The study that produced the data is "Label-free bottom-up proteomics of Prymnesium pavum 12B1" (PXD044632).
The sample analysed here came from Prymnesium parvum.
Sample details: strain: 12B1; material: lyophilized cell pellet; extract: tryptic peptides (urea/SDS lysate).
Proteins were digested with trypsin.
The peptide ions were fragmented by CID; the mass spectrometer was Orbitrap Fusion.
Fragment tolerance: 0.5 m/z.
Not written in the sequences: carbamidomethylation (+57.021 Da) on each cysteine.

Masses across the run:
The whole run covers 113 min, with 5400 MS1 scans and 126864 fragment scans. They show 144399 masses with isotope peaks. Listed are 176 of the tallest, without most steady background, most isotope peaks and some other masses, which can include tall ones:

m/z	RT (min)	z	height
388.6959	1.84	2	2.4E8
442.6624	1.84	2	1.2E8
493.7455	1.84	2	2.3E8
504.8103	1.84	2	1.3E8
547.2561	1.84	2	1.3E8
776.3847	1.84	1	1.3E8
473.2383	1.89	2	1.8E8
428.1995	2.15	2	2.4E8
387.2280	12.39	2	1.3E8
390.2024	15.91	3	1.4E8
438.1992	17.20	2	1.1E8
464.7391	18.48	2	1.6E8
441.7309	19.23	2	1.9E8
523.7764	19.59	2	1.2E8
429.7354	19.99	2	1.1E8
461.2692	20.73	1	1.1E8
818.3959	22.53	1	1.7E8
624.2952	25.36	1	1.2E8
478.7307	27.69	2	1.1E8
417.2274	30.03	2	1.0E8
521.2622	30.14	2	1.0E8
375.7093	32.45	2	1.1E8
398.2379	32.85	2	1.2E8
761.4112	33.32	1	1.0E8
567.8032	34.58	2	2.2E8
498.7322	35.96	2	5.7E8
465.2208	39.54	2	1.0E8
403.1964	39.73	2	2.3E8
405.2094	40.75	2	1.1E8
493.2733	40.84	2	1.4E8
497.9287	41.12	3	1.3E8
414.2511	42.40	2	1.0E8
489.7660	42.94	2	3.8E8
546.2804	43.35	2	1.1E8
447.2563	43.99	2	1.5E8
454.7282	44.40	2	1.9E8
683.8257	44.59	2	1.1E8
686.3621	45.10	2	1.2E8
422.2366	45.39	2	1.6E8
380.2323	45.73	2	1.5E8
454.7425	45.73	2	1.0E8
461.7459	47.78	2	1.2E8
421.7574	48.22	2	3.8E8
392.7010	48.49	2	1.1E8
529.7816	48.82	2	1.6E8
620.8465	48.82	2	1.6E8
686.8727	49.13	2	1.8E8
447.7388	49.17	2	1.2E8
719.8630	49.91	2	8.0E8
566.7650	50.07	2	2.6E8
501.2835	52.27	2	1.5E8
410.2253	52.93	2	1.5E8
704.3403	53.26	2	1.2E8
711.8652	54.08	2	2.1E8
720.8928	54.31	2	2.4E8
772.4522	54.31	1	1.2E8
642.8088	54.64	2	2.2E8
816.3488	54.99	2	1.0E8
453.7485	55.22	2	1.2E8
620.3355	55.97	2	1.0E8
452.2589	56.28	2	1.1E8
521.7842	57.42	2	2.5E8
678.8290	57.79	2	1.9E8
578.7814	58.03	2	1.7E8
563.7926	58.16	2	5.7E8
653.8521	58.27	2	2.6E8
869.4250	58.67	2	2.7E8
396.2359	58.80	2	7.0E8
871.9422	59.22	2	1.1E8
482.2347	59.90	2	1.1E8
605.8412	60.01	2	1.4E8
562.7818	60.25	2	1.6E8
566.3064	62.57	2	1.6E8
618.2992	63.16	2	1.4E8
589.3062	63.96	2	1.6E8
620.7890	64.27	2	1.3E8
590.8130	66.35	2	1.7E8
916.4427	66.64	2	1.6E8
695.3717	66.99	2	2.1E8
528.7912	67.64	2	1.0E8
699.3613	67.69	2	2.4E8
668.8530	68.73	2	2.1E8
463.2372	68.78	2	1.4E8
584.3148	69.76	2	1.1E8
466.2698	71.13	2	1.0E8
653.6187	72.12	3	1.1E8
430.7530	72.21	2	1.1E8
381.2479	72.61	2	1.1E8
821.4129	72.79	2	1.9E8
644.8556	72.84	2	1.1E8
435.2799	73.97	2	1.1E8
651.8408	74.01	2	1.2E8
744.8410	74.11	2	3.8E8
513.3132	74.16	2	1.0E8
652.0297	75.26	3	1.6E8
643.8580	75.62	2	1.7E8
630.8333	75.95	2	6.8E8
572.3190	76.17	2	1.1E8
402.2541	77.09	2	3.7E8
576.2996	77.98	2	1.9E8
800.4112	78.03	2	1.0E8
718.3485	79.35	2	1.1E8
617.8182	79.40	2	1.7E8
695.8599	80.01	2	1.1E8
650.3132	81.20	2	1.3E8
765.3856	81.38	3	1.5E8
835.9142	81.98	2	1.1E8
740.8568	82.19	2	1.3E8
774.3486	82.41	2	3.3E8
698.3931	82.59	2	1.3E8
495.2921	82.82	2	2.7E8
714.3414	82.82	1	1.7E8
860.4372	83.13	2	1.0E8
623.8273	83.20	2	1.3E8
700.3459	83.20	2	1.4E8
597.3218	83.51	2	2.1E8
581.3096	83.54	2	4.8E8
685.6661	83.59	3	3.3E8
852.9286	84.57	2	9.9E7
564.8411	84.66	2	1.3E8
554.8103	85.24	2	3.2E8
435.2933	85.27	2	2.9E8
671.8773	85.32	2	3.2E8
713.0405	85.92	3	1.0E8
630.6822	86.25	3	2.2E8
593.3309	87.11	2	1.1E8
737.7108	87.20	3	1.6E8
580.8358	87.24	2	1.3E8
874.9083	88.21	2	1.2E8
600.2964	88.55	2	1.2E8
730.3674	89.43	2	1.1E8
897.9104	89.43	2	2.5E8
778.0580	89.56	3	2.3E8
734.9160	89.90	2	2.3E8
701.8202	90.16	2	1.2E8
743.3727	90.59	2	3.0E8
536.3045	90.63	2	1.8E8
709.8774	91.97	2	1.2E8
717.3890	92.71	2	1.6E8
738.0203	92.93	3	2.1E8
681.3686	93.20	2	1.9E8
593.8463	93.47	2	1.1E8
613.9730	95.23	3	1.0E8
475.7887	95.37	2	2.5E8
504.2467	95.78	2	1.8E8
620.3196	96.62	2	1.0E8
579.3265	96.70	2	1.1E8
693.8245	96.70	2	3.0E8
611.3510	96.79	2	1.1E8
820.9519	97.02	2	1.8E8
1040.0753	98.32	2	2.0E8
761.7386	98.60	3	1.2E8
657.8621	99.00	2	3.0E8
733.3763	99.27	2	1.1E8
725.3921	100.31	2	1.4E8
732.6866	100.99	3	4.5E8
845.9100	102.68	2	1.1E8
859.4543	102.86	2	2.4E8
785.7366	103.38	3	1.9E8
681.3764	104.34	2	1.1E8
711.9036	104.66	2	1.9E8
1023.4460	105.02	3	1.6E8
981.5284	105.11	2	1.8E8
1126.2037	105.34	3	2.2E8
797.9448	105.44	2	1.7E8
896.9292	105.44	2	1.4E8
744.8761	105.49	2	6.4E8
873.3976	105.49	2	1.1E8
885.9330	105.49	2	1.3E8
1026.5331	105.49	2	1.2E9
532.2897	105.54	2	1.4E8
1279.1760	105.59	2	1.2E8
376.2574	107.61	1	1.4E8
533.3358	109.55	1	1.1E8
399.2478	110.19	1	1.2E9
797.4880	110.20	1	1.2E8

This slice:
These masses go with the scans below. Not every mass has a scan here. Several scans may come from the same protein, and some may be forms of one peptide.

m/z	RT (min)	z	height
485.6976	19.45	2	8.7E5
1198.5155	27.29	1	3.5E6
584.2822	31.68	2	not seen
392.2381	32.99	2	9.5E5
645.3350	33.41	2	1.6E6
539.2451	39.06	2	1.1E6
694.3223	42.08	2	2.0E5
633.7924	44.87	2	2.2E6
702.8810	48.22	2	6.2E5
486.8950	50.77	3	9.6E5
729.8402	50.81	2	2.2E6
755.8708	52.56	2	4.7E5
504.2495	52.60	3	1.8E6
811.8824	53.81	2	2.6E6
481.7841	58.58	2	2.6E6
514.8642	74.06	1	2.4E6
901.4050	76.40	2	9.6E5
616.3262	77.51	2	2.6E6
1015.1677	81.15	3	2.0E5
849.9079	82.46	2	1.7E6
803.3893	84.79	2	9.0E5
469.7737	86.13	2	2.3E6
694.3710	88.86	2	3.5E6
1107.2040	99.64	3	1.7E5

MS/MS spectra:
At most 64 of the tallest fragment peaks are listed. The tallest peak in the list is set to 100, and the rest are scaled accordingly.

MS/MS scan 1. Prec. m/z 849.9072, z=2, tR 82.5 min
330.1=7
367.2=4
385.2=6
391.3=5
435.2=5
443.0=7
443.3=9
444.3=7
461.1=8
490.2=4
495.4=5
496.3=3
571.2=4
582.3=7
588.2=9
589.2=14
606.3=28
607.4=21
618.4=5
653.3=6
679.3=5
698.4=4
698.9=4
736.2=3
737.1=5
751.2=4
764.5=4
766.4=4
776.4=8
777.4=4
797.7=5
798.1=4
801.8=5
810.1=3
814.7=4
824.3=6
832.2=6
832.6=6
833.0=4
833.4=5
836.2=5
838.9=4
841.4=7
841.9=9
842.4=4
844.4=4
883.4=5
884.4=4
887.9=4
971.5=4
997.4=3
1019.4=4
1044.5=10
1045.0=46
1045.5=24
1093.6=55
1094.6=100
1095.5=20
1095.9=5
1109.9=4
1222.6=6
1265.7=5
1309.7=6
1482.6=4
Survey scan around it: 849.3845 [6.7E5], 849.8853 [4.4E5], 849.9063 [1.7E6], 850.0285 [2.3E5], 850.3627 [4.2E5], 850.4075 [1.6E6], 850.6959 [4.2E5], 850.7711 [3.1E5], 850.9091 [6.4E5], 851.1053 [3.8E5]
Match: IYNSQPLTEAFGCAK
Assignment confidence: strong, 90%
Not ruled out: none
Marked peaks:
b3: 391.3
y4: 435.2
b4-17: 461.1
y5: 582.3
b5-18: 588.2
b5-17: 589.2
b5: 606.3
y6: 653.3
y7-18: 764.5
precursor-17(2+): 841.9
y8: 883.4
y10: 1093.6

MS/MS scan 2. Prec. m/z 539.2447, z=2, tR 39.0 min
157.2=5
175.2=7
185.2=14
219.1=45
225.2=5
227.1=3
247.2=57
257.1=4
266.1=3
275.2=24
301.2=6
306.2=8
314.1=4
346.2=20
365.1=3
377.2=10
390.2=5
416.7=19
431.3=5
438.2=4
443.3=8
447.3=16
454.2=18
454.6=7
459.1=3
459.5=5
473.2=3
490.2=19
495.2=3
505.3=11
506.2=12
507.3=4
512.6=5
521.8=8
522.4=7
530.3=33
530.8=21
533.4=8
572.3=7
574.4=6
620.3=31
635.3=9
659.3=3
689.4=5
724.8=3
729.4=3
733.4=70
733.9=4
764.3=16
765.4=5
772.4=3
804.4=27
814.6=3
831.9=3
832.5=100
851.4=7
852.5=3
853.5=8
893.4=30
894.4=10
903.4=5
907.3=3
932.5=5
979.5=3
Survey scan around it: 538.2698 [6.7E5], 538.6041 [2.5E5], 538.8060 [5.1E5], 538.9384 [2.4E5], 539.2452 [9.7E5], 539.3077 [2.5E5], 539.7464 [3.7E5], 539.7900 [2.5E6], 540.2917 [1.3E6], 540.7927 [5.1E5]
Match: ALEEEEAMR
Assignment confidence: very strong, 99%
Not ruled out: none
Marked peaks:
y1: 175.2
b2: 185.2
y2: 306.2
b3: 314.1
y3: 377.2
b4: 443.3
y7(2+): 447.3
y4: 506.2
y4 iso1: 507.3
precursor-18(2+): 530.3
b5: 572.3
y5: 635.3
y6: 764.3
y6 iso1: 765.4
b7: 772.4
y7: 893.4
y7 iso1: 894.4
b8: 903.4

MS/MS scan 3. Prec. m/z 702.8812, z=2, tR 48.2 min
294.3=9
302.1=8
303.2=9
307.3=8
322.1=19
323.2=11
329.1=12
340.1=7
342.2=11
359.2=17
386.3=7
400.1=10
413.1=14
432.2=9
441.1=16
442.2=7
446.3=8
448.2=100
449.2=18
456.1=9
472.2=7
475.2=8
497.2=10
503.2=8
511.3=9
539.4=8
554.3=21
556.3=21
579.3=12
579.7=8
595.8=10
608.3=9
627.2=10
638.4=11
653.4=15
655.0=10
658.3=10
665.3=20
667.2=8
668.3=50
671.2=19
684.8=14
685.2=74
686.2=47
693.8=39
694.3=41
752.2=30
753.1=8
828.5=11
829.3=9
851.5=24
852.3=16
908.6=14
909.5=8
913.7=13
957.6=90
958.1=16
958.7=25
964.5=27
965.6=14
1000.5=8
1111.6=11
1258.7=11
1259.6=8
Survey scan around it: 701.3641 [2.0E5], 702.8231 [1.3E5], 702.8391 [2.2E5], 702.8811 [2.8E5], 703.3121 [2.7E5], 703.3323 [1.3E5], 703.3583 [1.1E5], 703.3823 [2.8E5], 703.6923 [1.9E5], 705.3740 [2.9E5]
Match: no peptide assigned

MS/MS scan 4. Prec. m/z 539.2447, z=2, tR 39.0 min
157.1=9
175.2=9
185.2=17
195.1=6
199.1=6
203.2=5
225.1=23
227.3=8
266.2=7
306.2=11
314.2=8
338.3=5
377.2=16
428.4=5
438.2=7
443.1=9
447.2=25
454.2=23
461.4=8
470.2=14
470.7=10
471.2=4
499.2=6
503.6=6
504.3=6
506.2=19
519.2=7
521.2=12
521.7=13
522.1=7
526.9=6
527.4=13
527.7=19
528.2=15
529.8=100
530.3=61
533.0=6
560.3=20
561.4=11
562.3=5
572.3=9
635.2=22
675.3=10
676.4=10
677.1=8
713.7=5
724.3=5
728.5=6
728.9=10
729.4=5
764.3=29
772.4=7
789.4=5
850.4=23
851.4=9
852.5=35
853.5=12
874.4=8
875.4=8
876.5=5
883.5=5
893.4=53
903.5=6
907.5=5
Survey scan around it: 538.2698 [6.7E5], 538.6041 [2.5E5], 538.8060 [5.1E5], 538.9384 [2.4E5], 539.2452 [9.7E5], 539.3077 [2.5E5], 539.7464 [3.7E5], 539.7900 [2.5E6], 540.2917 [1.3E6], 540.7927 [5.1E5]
The same precursor as scan 2 and at about the same time. Shared peaks include scan 2's y1, y2, y3, y4, y5, y6, y7 and y7(2+).
Match: ALEEEEAMR
Assignment confidence: very strong, 99%
Not ruled out: none
Marked peaks:
a2 or y1-18: 157.1
y1: 175.2
b2: 185.2
y2: 306.2
b3: 314.2
y3: 377.2
b4: 443.1
y7(2+): 447.2
y4: 506.2
precursor-18(2+): 529.8
b5: 572.3
y5: 635.2
y6: 764.3
b7: 772.4
y7: 893.4
b8: 903.5

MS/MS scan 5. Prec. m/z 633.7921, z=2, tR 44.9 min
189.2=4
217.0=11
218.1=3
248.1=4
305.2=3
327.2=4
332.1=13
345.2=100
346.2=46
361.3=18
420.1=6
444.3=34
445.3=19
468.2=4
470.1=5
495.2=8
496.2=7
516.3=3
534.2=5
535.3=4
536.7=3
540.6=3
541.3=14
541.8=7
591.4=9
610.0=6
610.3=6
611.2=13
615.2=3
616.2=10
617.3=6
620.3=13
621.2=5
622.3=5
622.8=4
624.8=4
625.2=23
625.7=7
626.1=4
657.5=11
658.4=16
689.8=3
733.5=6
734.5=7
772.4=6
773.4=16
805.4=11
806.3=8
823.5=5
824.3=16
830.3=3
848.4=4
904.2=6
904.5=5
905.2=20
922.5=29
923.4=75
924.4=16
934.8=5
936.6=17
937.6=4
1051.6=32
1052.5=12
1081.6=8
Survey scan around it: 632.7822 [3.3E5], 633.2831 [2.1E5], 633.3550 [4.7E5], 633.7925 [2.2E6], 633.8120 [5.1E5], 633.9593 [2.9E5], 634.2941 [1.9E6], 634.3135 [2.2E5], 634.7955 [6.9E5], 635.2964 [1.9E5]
Match: SEDYDGGVVPTK
Assignment confidence: very strong, 99%
Not ruled out: none
Marked peaks:
a2: 189.2
b2: 217.0
y2: 248.1
y3-18: 327.2
b3: 332.1
y3: 345.2
y4: 444.3
b4: 495.2
b5: 610.3
precursor-18(2+): 624.8
y7: 657.5
y8: 772.4
b8-18: 805.4
b8: 823.5
b9-18: 904.5
b9: 922.5

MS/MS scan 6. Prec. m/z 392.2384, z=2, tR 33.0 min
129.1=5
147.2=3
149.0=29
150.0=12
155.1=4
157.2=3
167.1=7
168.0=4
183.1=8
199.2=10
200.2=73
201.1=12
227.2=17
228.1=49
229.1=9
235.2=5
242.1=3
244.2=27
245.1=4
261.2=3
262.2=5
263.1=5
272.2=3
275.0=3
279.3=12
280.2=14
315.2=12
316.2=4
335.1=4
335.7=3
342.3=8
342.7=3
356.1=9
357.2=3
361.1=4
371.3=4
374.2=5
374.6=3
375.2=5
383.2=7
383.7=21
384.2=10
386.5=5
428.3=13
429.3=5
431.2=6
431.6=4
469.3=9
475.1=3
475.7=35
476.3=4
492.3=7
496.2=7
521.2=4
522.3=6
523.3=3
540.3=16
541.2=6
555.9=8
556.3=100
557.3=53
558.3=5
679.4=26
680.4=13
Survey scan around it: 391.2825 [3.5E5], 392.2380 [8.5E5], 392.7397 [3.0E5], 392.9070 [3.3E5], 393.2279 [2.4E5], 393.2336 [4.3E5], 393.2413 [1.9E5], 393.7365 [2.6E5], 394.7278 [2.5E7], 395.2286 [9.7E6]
Match: NIQLAPK
Assignment confidence: very strong, 99%
Not ruled out: none
Marked peaks:
y1-18: 129.1
y1: 147.2
a2: 200.2
y2-17: 227.2
b2: 228.1
y2: 244.2
y3: 315.2
b3: 356.1
y4: 428.3
b4: 469.3
b5-18: 522.3
b5: 540.3
b5 iso1: 541.2
y5: 556.3

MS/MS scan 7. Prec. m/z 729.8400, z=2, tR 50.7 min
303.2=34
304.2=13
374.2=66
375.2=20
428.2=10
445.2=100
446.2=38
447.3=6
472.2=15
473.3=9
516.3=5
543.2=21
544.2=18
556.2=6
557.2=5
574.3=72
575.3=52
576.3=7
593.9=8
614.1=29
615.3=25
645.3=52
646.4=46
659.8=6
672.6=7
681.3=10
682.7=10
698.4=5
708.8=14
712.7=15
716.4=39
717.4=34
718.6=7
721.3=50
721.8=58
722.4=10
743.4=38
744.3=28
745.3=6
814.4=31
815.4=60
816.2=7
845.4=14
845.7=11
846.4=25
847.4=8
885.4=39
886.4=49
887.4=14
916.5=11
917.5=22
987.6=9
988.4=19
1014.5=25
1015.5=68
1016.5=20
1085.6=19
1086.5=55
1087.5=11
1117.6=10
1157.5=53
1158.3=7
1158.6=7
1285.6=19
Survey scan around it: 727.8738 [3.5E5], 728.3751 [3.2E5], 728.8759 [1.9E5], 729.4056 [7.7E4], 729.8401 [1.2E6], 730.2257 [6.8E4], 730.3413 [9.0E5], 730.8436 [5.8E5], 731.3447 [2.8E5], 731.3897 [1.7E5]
Match: AAEAEAAEAAEAAQR
Assignment confidence: very strong, 99%
Not ruled out: none
Marked peaks:
y2: 303.2
y3: 374.2
y3 iso1: 375.2
y4-17: 428.2
y4: 445.2
y4 iso1: 446.2
b5: 472.2
b6: 543.2
y5-18: 556.2
y5: 574.3
y6: 645.3
y7-18: 698.4
y7: 716.4
precursor-17(2+): 721.8
b8: 743.4
b9: 814.4
y8: 845.4
b10: 885.4
y9: 916.5
y10: 987.6
b11: 1014.5
b12: 1085.6

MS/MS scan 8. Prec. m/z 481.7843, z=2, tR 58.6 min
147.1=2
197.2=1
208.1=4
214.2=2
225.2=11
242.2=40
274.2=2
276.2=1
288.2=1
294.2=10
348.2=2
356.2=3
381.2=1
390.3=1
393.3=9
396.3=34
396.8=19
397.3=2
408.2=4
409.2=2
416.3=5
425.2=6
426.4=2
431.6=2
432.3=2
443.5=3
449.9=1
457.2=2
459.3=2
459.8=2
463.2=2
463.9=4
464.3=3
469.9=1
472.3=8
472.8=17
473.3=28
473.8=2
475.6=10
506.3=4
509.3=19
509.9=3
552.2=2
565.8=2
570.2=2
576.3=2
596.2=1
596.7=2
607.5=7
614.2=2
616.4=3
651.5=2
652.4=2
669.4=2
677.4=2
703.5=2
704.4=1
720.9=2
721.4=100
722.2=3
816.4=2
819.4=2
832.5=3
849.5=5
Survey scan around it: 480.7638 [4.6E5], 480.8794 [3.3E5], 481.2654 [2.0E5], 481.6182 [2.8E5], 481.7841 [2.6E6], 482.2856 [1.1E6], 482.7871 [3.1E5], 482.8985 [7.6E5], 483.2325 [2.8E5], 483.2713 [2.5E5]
Match: LQNTIVFK
Assignment confidence: very strong, 99%
Not ruled out: none
Marked peaks:
b2-17: 225.2
b2: 242.2
y2: 294.2
b3: 356.2
y3: 393.3
y7(2+): 425.2
precursor-18(2+): 472.8
y4: 506.3
y5: 607.5
b6-18: 651.5
b6: 669.4
y6-18: 703.5
y6: 721.4
y7-17: 832.5
y7: 849.5

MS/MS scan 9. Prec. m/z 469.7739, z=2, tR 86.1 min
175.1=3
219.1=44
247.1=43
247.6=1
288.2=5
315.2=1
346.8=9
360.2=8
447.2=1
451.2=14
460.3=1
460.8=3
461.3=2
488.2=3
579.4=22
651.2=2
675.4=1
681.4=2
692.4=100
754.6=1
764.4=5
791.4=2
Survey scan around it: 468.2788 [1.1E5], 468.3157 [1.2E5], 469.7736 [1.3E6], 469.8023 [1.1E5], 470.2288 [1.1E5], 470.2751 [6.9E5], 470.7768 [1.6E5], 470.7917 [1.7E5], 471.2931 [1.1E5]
Match: FVLQYLR
Assignment confidence: very strong, 99%
Not ruled out: none
Marked peaks:
y1: 175.1
a2: 219.1
b2: 247.1
y2: 288.2
y5(2+): 346.8
b3: 360.2
y3: 451.2
precursor-18(2+): 460.8
b4: 488.2
y4: 579.4
y5: 692.4
b6: 764.4
y6: 791.4

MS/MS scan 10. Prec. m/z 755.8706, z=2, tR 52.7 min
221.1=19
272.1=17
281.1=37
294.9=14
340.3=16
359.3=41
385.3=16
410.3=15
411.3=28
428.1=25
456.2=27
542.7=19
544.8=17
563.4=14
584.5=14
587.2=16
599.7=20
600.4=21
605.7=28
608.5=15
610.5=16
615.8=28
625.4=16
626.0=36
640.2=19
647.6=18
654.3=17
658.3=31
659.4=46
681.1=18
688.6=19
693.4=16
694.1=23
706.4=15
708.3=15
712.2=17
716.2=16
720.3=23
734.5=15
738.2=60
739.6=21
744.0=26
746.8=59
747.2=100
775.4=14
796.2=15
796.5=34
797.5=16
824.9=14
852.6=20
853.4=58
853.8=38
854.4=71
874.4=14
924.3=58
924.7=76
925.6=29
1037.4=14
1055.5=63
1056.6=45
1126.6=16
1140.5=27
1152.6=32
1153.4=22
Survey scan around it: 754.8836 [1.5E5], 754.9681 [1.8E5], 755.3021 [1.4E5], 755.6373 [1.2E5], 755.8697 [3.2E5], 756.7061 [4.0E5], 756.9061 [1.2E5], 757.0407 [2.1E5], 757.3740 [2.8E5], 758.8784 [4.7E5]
Match: ALEAAMAGHNADALR
Assignment confidence: very strong, 99%
Not ruled out: none
Marked peaks:
y3: 359.3
b4: 385.3
b5: 456.2
b6: 587.2
b7-18: 640.2
b7: 658.3
y6: 659.4
precursor-18(2+): 747.2
y7: 796.5
y7 iso1: 797.5
b9: 852.6
y8: 853.4
y9: 924.7
y9 iso1: 925.6
b11: 1037.4
y10: 1055.5
y10 iso1: 1056.6
y11: 1126.6
b12: 1152.6
b12 iso1: 1153.4

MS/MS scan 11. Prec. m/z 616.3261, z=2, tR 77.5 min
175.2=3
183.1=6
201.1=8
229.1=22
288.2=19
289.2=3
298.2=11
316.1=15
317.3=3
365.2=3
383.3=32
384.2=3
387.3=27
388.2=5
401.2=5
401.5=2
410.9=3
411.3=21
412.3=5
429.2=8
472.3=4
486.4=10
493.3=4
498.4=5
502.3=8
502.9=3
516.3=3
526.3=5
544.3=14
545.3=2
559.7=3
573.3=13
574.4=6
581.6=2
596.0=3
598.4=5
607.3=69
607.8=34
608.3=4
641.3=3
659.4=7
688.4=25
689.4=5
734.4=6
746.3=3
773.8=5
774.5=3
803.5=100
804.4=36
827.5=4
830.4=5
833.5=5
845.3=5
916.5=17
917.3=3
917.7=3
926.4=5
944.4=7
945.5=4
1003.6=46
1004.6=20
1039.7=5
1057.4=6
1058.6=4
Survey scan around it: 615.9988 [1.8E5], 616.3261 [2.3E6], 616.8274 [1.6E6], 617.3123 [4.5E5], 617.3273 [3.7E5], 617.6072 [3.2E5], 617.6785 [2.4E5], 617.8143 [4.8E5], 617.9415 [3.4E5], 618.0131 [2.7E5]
Match: LDSIDDSVVLR
Assignment confidence: very strong, 99%
Not ruled out: none
Marked peaks:
y1: 175.2
a2: 201.1
b2: 229.1
y2 or a3: 288.2
b3-18: 298.2
b3: 316.1
y3: 387.3
y3 iso1: 388.2
a4: 401.2
b4-18: 411.3
b4-18 iso1: 412.3
b4: 429.2
y4: 486.4
y9(2+): 502.3
a5: 516.3
b5-18: 526.3
b5: 544.3
b5 iso1: 545.3
y5: 573.3
y5 iso1: 574.4
precursor-18(2+): 607.3
b6-18: 641.3
b6: 659.4
y6: 688.4
y6 iso1: 689.4
b7: 746.3
y7: 803.5
y7 iso1: 804.4
b8-18: 827.5
b8: 845.3
y8: 916.5
b9-18: 926.4
b9: 944.4
b9 iso1: 945.5
y9: 1003.6
y9 iso1: 1004.6

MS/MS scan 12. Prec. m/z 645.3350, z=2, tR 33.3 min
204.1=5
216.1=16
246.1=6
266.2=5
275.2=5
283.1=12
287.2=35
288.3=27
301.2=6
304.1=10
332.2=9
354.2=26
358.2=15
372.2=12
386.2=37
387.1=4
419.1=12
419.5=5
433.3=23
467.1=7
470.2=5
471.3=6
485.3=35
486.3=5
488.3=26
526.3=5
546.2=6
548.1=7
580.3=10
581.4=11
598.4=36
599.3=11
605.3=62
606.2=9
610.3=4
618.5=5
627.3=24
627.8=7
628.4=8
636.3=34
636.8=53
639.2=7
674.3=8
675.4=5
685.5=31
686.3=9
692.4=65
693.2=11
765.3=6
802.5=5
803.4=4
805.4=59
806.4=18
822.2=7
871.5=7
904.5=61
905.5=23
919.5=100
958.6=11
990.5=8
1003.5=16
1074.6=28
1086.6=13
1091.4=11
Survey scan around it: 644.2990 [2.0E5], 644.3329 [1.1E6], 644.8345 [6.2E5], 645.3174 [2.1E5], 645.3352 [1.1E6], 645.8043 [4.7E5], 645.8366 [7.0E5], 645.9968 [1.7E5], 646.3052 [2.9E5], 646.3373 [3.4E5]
Match: SQAVVISGESGAGK
Assignment confidence: very strong, 99%
Not ruled out: none
Marked peaks:
y2: 204.1
b2: 216.1
y3: 275.2
b3: 287.2
y4: 332.2
a4: 358.2
b4: 386.2
b4 iso1: 387.1
y5: 419.1
b5-18: 467.1
b5: 485.3
b5 iso1: 486.3
b6-18: 580.3
b6-17: 581.4
b6: 598.4
b6 iso1: 599.3
y7: 605.3
y7 iso1: 606.2
precursor-18(2+): 636.8
y8-18: 674.3
b7: 685.5
b7 iso1: 686.3
y8: 692.4
y8 iso1: 693.2
y9: 805.4
y9 iso1: 806.4
b9: 871.5
y10: 904.5
y10 iso1: 905.5
b10: 958.6
y11: 1003.5
y12: 1074.6
b12: 1086.6

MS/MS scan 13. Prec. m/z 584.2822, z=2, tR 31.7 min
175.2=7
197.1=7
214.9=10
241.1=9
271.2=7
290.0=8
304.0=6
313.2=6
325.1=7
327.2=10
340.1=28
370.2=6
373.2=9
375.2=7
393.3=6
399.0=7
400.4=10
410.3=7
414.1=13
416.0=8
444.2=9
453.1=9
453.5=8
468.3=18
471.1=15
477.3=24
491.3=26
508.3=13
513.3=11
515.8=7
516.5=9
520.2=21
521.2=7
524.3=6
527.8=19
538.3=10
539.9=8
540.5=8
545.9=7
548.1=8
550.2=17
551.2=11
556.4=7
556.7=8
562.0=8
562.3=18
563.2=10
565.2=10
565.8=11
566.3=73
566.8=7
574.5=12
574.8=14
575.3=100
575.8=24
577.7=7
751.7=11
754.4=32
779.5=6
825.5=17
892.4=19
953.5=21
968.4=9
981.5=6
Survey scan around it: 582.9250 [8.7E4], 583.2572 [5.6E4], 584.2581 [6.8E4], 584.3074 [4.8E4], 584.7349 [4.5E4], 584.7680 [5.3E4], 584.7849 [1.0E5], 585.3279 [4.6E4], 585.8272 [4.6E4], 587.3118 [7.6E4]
Match: LTQASEYAER
Assignment confidence: very strong, 99%
Not ruled out: none
Marked peaks:
y1: 175.2
b2-18: 197.1
b2: 214.9
b3-18: 325.1
y3: 375.2
b4: 414.1
y8(2+): 477.3
y9(2+): 527.8
y4: 538.3
precursor-18(2+): 575.3
y6: 754.4
y7: 825.5
y8: 953.5

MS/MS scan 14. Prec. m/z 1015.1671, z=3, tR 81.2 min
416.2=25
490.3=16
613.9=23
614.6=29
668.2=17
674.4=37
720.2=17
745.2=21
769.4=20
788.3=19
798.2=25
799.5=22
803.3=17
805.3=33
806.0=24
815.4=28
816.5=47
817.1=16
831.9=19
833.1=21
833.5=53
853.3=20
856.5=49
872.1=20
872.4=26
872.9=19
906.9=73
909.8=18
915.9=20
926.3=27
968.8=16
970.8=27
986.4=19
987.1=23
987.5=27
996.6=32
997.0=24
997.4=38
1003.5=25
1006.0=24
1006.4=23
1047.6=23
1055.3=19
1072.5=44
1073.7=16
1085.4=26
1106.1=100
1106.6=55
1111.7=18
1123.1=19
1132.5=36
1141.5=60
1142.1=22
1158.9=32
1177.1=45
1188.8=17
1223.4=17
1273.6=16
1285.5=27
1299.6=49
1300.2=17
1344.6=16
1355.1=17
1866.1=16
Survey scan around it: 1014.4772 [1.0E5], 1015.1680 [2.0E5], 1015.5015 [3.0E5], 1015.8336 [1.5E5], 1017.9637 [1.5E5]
Match: ANLFGGMAAPAAPSKPNYSSPSAGPSQAAVAR
Assignment confidence: strong, 90%
Not ruled out: none
Marked peaks:
y4: 416.2
b8-17: 745.2
y8: 799.5
b9-18: 815.4
b9: 833.5
y9: 856.5
y29(3+): 915.9
y20(2+): 986.4
b12: 1072.5
b12 iso1: 1073.7
y23(2+): 1106.1
y12: 1111.7
b24(2+): 1123.1
y24(2+): 1141.5
y25(2+): 1177.1
y14: 1285.5
y28(2+): 1299.6

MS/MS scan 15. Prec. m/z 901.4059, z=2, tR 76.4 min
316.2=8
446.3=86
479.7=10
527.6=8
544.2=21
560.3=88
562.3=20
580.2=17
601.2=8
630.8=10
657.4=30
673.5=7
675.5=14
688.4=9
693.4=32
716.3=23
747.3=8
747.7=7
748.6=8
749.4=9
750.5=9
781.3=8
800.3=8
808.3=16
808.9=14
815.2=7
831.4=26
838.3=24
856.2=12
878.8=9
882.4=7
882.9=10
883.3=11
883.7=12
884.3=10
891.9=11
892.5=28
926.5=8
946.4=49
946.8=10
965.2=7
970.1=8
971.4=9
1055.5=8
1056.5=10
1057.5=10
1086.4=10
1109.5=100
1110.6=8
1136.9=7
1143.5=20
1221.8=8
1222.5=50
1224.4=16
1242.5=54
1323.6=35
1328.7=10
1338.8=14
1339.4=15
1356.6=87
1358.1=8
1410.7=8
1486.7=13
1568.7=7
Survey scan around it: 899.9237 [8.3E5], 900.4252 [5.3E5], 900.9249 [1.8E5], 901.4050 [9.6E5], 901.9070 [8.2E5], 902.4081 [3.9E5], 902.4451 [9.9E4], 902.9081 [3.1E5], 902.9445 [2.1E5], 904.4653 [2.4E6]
Match: SVEYTLYDDGVNPDSK
Assignment confidence: very strong, 99%
Not ruled out: none
Marked peaks:
b3: 316.2
y4: 446.3
y5: 560.3
b5-18: 562.3
b5: 580.2
b6: 693.4
y7: 716.3
y14(2+): 808.3
y8: 831.4
b7-18: 838.3
precursor-18(2+): 892.5
y9: 946.4
b8: 971.4
b9: 1086.4
y10: 1109.5
y10 iso1: 1110.6
b10: 1143.5
y11: 1222.5
b11-18: 1224.4
b11: 1242.5
y12: 1323.6
b12: 1356.6
y13: 1486.7
b14: 1568.7

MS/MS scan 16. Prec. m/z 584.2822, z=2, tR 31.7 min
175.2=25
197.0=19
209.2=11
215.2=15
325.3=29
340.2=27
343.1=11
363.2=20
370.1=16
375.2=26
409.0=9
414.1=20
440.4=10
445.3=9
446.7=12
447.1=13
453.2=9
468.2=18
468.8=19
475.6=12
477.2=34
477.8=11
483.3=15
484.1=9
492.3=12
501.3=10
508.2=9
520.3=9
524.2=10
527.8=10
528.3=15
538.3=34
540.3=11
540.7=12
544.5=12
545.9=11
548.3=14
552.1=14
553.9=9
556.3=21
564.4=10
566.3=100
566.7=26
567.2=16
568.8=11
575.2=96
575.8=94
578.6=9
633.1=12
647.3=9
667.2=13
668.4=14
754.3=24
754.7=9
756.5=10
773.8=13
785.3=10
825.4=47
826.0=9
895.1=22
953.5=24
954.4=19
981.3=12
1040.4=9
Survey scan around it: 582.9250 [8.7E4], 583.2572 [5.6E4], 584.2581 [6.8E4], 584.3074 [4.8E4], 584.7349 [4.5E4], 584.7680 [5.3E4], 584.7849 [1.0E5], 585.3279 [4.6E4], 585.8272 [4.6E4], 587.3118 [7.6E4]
Same precursor as scan 13 and at about the same time. Shared peaks include that scan's y1, y3, y4, y6, y7, y8, y8(2+) and y9(2+).
Match: LTQASEYAER
Assignment confidence: very strong, 99%
Not ruled out: none
Marked peaks:
y1: 175.2
b2: 215.2
b3-18 or y5-18(2+): 325.3
b3: 343.1
y3: 375.2
y8(2+): 477.2
b5-18: 483.3
b5: 501.3
y4-18: 520.3
y9(2+): 527.8
y4: 538.3
precursor-18(2+): 575.2
y5: 667.2
y6: 754.3
y7: 825.4
y8: 953.5

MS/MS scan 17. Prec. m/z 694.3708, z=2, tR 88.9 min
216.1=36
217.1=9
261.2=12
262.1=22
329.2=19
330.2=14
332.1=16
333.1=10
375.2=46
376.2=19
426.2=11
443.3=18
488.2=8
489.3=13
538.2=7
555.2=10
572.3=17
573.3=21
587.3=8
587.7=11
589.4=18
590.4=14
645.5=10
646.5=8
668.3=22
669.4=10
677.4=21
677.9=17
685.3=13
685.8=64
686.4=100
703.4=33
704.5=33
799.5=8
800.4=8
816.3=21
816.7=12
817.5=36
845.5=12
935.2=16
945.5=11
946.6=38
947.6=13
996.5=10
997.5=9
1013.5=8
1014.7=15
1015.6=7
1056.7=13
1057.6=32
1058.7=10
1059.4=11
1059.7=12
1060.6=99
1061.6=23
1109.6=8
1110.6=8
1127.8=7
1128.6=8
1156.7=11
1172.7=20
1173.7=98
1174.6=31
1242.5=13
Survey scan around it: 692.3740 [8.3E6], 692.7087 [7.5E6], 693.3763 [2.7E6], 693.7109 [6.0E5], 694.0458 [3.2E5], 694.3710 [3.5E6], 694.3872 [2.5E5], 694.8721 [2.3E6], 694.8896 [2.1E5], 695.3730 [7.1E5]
Match: SQLNELNTILDK
Assignment confidence: very strong, 99%
Not ruled out: none
Marked peaks:
b2: 216.1
y2: 262.1
b3: 329.2
y3: 375.2
b4-17: 426.2
b4: 443.3
y4: 488.2
b5-17: 555.2
b5: 572.3
y10(2+): 587.3
y5: 589.4
b6-17: 668.3
b6-17 iso1: 669.4
precursor-18(2+): 685.8
y6: 703.4
y7: 816.3
y8: 945.5
b9-17: 996.5
b9: 1013.5
y9: 1059.7
b10-17: 1109.6
y10: 1172.7

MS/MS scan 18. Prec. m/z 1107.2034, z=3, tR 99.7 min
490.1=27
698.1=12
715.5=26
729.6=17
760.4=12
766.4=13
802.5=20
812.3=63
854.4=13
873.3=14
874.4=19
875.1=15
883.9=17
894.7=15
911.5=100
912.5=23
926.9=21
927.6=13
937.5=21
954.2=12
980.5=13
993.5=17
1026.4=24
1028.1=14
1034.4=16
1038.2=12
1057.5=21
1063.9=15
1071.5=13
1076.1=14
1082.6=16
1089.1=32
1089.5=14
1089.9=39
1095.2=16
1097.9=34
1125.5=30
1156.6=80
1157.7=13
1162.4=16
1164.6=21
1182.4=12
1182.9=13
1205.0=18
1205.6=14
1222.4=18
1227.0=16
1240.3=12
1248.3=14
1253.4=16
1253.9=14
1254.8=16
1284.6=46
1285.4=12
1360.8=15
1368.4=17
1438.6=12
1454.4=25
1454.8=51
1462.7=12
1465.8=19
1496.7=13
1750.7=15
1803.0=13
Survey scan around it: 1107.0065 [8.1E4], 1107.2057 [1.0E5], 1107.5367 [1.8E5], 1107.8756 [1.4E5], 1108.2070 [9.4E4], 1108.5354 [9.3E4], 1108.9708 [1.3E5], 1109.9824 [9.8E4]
Match: NPGAMEVIVPSVDANGNTVAVQPDAASPDGLADK
Assignment confidence: strong, 90%
Not ruled out: none
Marked peaks:
y7: 715.5
y8: 802.5
b8: 812.3
y9: 873.3
b18-18(2+): 875.1
b18(2+): 883.9
b9: 911.5
b9 iso1: 912.5
a10: 980.5
y22(2+): 1063.9
b22(2+): 1082.6
y12: 1156.6
y12 iso1: 1157.7
y25(2+): 1205.0
y26(2+): 1254.8
y13: 1284.6
y13 iso1: 1285.4
y28(2+): 1360.8
y15: 1454.8

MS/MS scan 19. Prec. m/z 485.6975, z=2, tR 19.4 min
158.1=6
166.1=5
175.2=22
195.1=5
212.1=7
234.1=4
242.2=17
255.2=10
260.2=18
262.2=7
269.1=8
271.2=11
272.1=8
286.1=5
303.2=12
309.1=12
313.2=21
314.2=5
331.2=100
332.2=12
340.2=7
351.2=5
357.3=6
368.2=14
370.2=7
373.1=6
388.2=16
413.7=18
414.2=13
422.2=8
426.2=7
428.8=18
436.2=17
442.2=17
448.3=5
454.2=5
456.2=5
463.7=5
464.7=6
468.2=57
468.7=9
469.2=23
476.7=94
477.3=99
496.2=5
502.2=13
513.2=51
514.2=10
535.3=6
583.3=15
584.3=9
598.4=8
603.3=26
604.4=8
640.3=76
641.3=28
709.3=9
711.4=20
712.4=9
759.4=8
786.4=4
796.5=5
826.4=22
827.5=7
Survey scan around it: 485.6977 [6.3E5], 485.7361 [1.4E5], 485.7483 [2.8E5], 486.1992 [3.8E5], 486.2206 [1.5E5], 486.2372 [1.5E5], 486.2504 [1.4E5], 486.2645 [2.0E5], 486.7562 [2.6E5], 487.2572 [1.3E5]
Match: GSDAGFCEK
Assignment confidence: very strong, 99%
Not ruled out: none
Marked peaks:
b3-18: 242.2
b3: 260.2
a4: 303.2
b4-18: 313.2
b4: 331.2
b5-18: 370.2
b5: 388.2
y7(2+): 413.7
y3: 436.2
precursor-18(2+): 476.7
b6: 535.3
y4: 583.3
y5: 640.3
y5 iso1: 641.3
y6: 711.4
y6 iso1: 712.4
y7: 826.4
y7 iso1: 827.5

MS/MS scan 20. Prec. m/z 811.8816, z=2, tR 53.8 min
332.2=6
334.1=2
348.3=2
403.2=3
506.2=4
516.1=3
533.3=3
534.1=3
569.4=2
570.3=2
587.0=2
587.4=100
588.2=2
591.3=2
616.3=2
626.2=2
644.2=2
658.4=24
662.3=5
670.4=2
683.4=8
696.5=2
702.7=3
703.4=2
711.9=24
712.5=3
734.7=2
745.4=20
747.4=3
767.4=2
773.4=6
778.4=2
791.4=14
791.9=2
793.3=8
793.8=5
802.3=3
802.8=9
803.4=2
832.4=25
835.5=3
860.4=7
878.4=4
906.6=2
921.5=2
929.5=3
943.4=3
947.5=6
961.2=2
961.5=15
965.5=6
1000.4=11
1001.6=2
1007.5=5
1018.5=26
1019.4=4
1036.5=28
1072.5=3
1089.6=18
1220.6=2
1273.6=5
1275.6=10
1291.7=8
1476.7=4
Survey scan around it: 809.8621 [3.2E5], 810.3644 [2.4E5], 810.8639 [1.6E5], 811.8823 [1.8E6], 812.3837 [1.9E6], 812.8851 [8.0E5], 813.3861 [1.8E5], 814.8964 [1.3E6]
Match: SIFGEQESSAPSAGQK
Assignment confidence: very strong, 99%
Not ruled out: none
Marked peaks:
y3: 332.2
b3: 348.3
y4: 403.2
b5: 534.1
y6-18: 569.4
y6: 587.4
y6 iso1: 588.2
y7: 658.4
b6: 662.3
y14(2+): 711.9
y8: 745.4
b7-18: 773.4
b7: 791.4
precursor-18(2+): 802.8
y9: 832.4
b8-18: 860.4
b8: 878.4
y10-18: 943.4
b9-18: 947.5
y10: 961.5
b9: 965.5
b10-18: 1018.5
b10: 1036.5
y11-17: 1072.5
y11: 1089.6
b12: 1220.6
b13-18: 1273.6
y13: 1275.6
b13: 1291.7
b15: 1476.7

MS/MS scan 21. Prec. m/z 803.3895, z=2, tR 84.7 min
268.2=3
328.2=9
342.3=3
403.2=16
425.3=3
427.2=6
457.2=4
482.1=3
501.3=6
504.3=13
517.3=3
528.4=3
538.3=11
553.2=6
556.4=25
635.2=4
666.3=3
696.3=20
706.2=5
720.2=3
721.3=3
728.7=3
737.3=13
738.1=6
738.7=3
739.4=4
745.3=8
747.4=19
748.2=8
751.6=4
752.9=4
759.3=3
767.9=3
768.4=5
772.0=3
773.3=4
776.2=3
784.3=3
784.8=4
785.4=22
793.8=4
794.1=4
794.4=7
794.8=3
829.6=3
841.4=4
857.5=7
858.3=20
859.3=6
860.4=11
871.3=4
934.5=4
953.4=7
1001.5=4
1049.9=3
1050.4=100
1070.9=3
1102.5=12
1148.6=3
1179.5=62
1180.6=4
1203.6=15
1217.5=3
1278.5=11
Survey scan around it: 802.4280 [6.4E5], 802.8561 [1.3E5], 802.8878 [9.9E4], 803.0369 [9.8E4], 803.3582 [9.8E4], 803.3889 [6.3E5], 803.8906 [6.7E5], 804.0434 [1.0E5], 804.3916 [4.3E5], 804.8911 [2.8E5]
Match: TLLVEPSCAMTPMR
Assignment confidence: very strong, 99%
Not ruled out: none
Marked peaks:
b3: 328.2
y3: 403.2
b4: 427.2
y4: 504.3
a5: 528.4
b5-18: 538.3
b5: 556.4
y12(2+): 696.3
y6: 706.2
y13(2+): 752.9
precursor-18(2+): 794.4
y9: 1050.4
b10: 1102.5
y10: 1179.5
y10 iso1: 1180.6
b11: 1203.6
y11: 1278.5

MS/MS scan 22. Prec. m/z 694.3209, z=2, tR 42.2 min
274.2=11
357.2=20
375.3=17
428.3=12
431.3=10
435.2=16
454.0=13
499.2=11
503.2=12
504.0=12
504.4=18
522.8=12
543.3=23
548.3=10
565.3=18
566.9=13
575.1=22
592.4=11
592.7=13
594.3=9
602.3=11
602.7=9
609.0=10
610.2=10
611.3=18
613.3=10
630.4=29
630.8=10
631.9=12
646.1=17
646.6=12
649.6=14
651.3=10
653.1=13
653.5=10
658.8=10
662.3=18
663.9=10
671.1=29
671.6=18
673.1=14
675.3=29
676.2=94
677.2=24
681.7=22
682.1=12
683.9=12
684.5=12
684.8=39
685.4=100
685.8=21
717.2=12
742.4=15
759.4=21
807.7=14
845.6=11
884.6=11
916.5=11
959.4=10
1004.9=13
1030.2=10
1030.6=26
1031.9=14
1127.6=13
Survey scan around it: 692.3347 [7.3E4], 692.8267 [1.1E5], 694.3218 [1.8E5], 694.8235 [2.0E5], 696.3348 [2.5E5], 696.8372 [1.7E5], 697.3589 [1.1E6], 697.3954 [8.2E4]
Match: AEAEAAQAAAEAER
Assignment confidence: very strong, 99%
Not ruled out: none
Marked peaks:
y3: 375.3
y4: 504.4
b6: 543.3
y5: 575.1
precursor-18(2+): 685.4
y7: 717.2
b8: 742.4
y8: 845.6
b10: 884.6
y9: 916.5

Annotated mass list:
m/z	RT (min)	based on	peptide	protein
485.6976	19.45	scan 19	GSDAGFCEK	Uncharacterized protein (A0AB34JA02)
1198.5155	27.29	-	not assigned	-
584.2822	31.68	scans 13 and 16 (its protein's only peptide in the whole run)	LTQASEYAER	SPRY domain-containing protein (A0AB34JWU8) (rests on one peptide)
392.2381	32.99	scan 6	NIQLAPK	Uncharacterized protein (A0AB34JA02)
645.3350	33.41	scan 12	SQAVVISGESGAGK	Uncharacterized protein (A0AB34JA02)
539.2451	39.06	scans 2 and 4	ALEEEEAMR	Uncharacterized protein (A0AB34JA02)
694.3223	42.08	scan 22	AEAEAAQAAAEAER	GYF domain-containing protein (A0AB34JR48)
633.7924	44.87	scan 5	SEDYDGGVVPTK	Beta-mannosidase (A0AB34J5U7)
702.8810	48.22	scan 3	not assigned	-
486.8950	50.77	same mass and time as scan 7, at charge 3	AAEAEAAEAAEAAQR	Uncharacterized protein (A0AB34JA02)
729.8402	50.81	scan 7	AAEAEAAEAAEAAQR	Uncharacterized protein (A0AB34JA02)
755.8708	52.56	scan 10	ALEAAMAGHNADALR	Uncharacterized protein (A0AB34JA02)
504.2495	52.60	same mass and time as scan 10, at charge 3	ALEAAMAGHNADALR	Uncharacterized protein (A0AB34JA02)
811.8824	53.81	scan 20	SIFGEQESSAPSAGQK	Uncharacterized protein (A0AB34JA02)
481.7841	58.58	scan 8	LQNTIVFK	Uncharacterized protein (A0AB34JA02)
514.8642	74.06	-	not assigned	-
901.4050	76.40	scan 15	SVEYTLYDDGVNPDSK	Uncharacterized protein (A0AB34JA02)
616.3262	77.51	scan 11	LDSIDDSVVLR	Uncharacterized protein (A0AB34JA02)
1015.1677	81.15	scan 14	ANLFGGMAAPAAPSKPNYSSPSAGPSQAAVAR	GYF domain-containing protein (A0AB34JR48)
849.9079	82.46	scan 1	IYNSQPLTEAFGCAK	Uncharacterized protein (A0AB34JA02)
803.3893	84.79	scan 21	TLLVEPSCAMTPMR	Uncharacterized protein (A0AB34JA02)
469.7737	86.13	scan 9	FVLQYLR	Uncharacterized protein (A0AB34JA02)
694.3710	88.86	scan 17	SQLNELNTILDK	Uncharacterized protein (A0AB34JA02)
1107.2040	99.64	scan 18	NPGAMEVIVPSVDANGNTVAVQPDAASPDGLADK	Uncharacterized protein (A0AB34JA02)

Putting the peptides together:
- Scans 1, 2, 4, 6, 7, 8, 9, 10, 11, 12, 15, 17, 18, 19, 20 and 21: 15 peptides of Uncharacterized protein (AB1Y20_002799, A0AB34JA02). These scans cover residues 35-45, 114-127, 133-139, 152-166, 483-491, 556-571, 586-597, 815-829, 911-925, 936-944, 1105-1118, 1191-1206, 1228-1261, 1267-1274 and 1302-1308 of its 1355 residues.
- Scans 14 and 22: 2 peptides of GYF domain-containing protein (AB1Y20_018188, A0AB34JR48). These scans cover residues 159-190 and 245-258 of its 695 residues.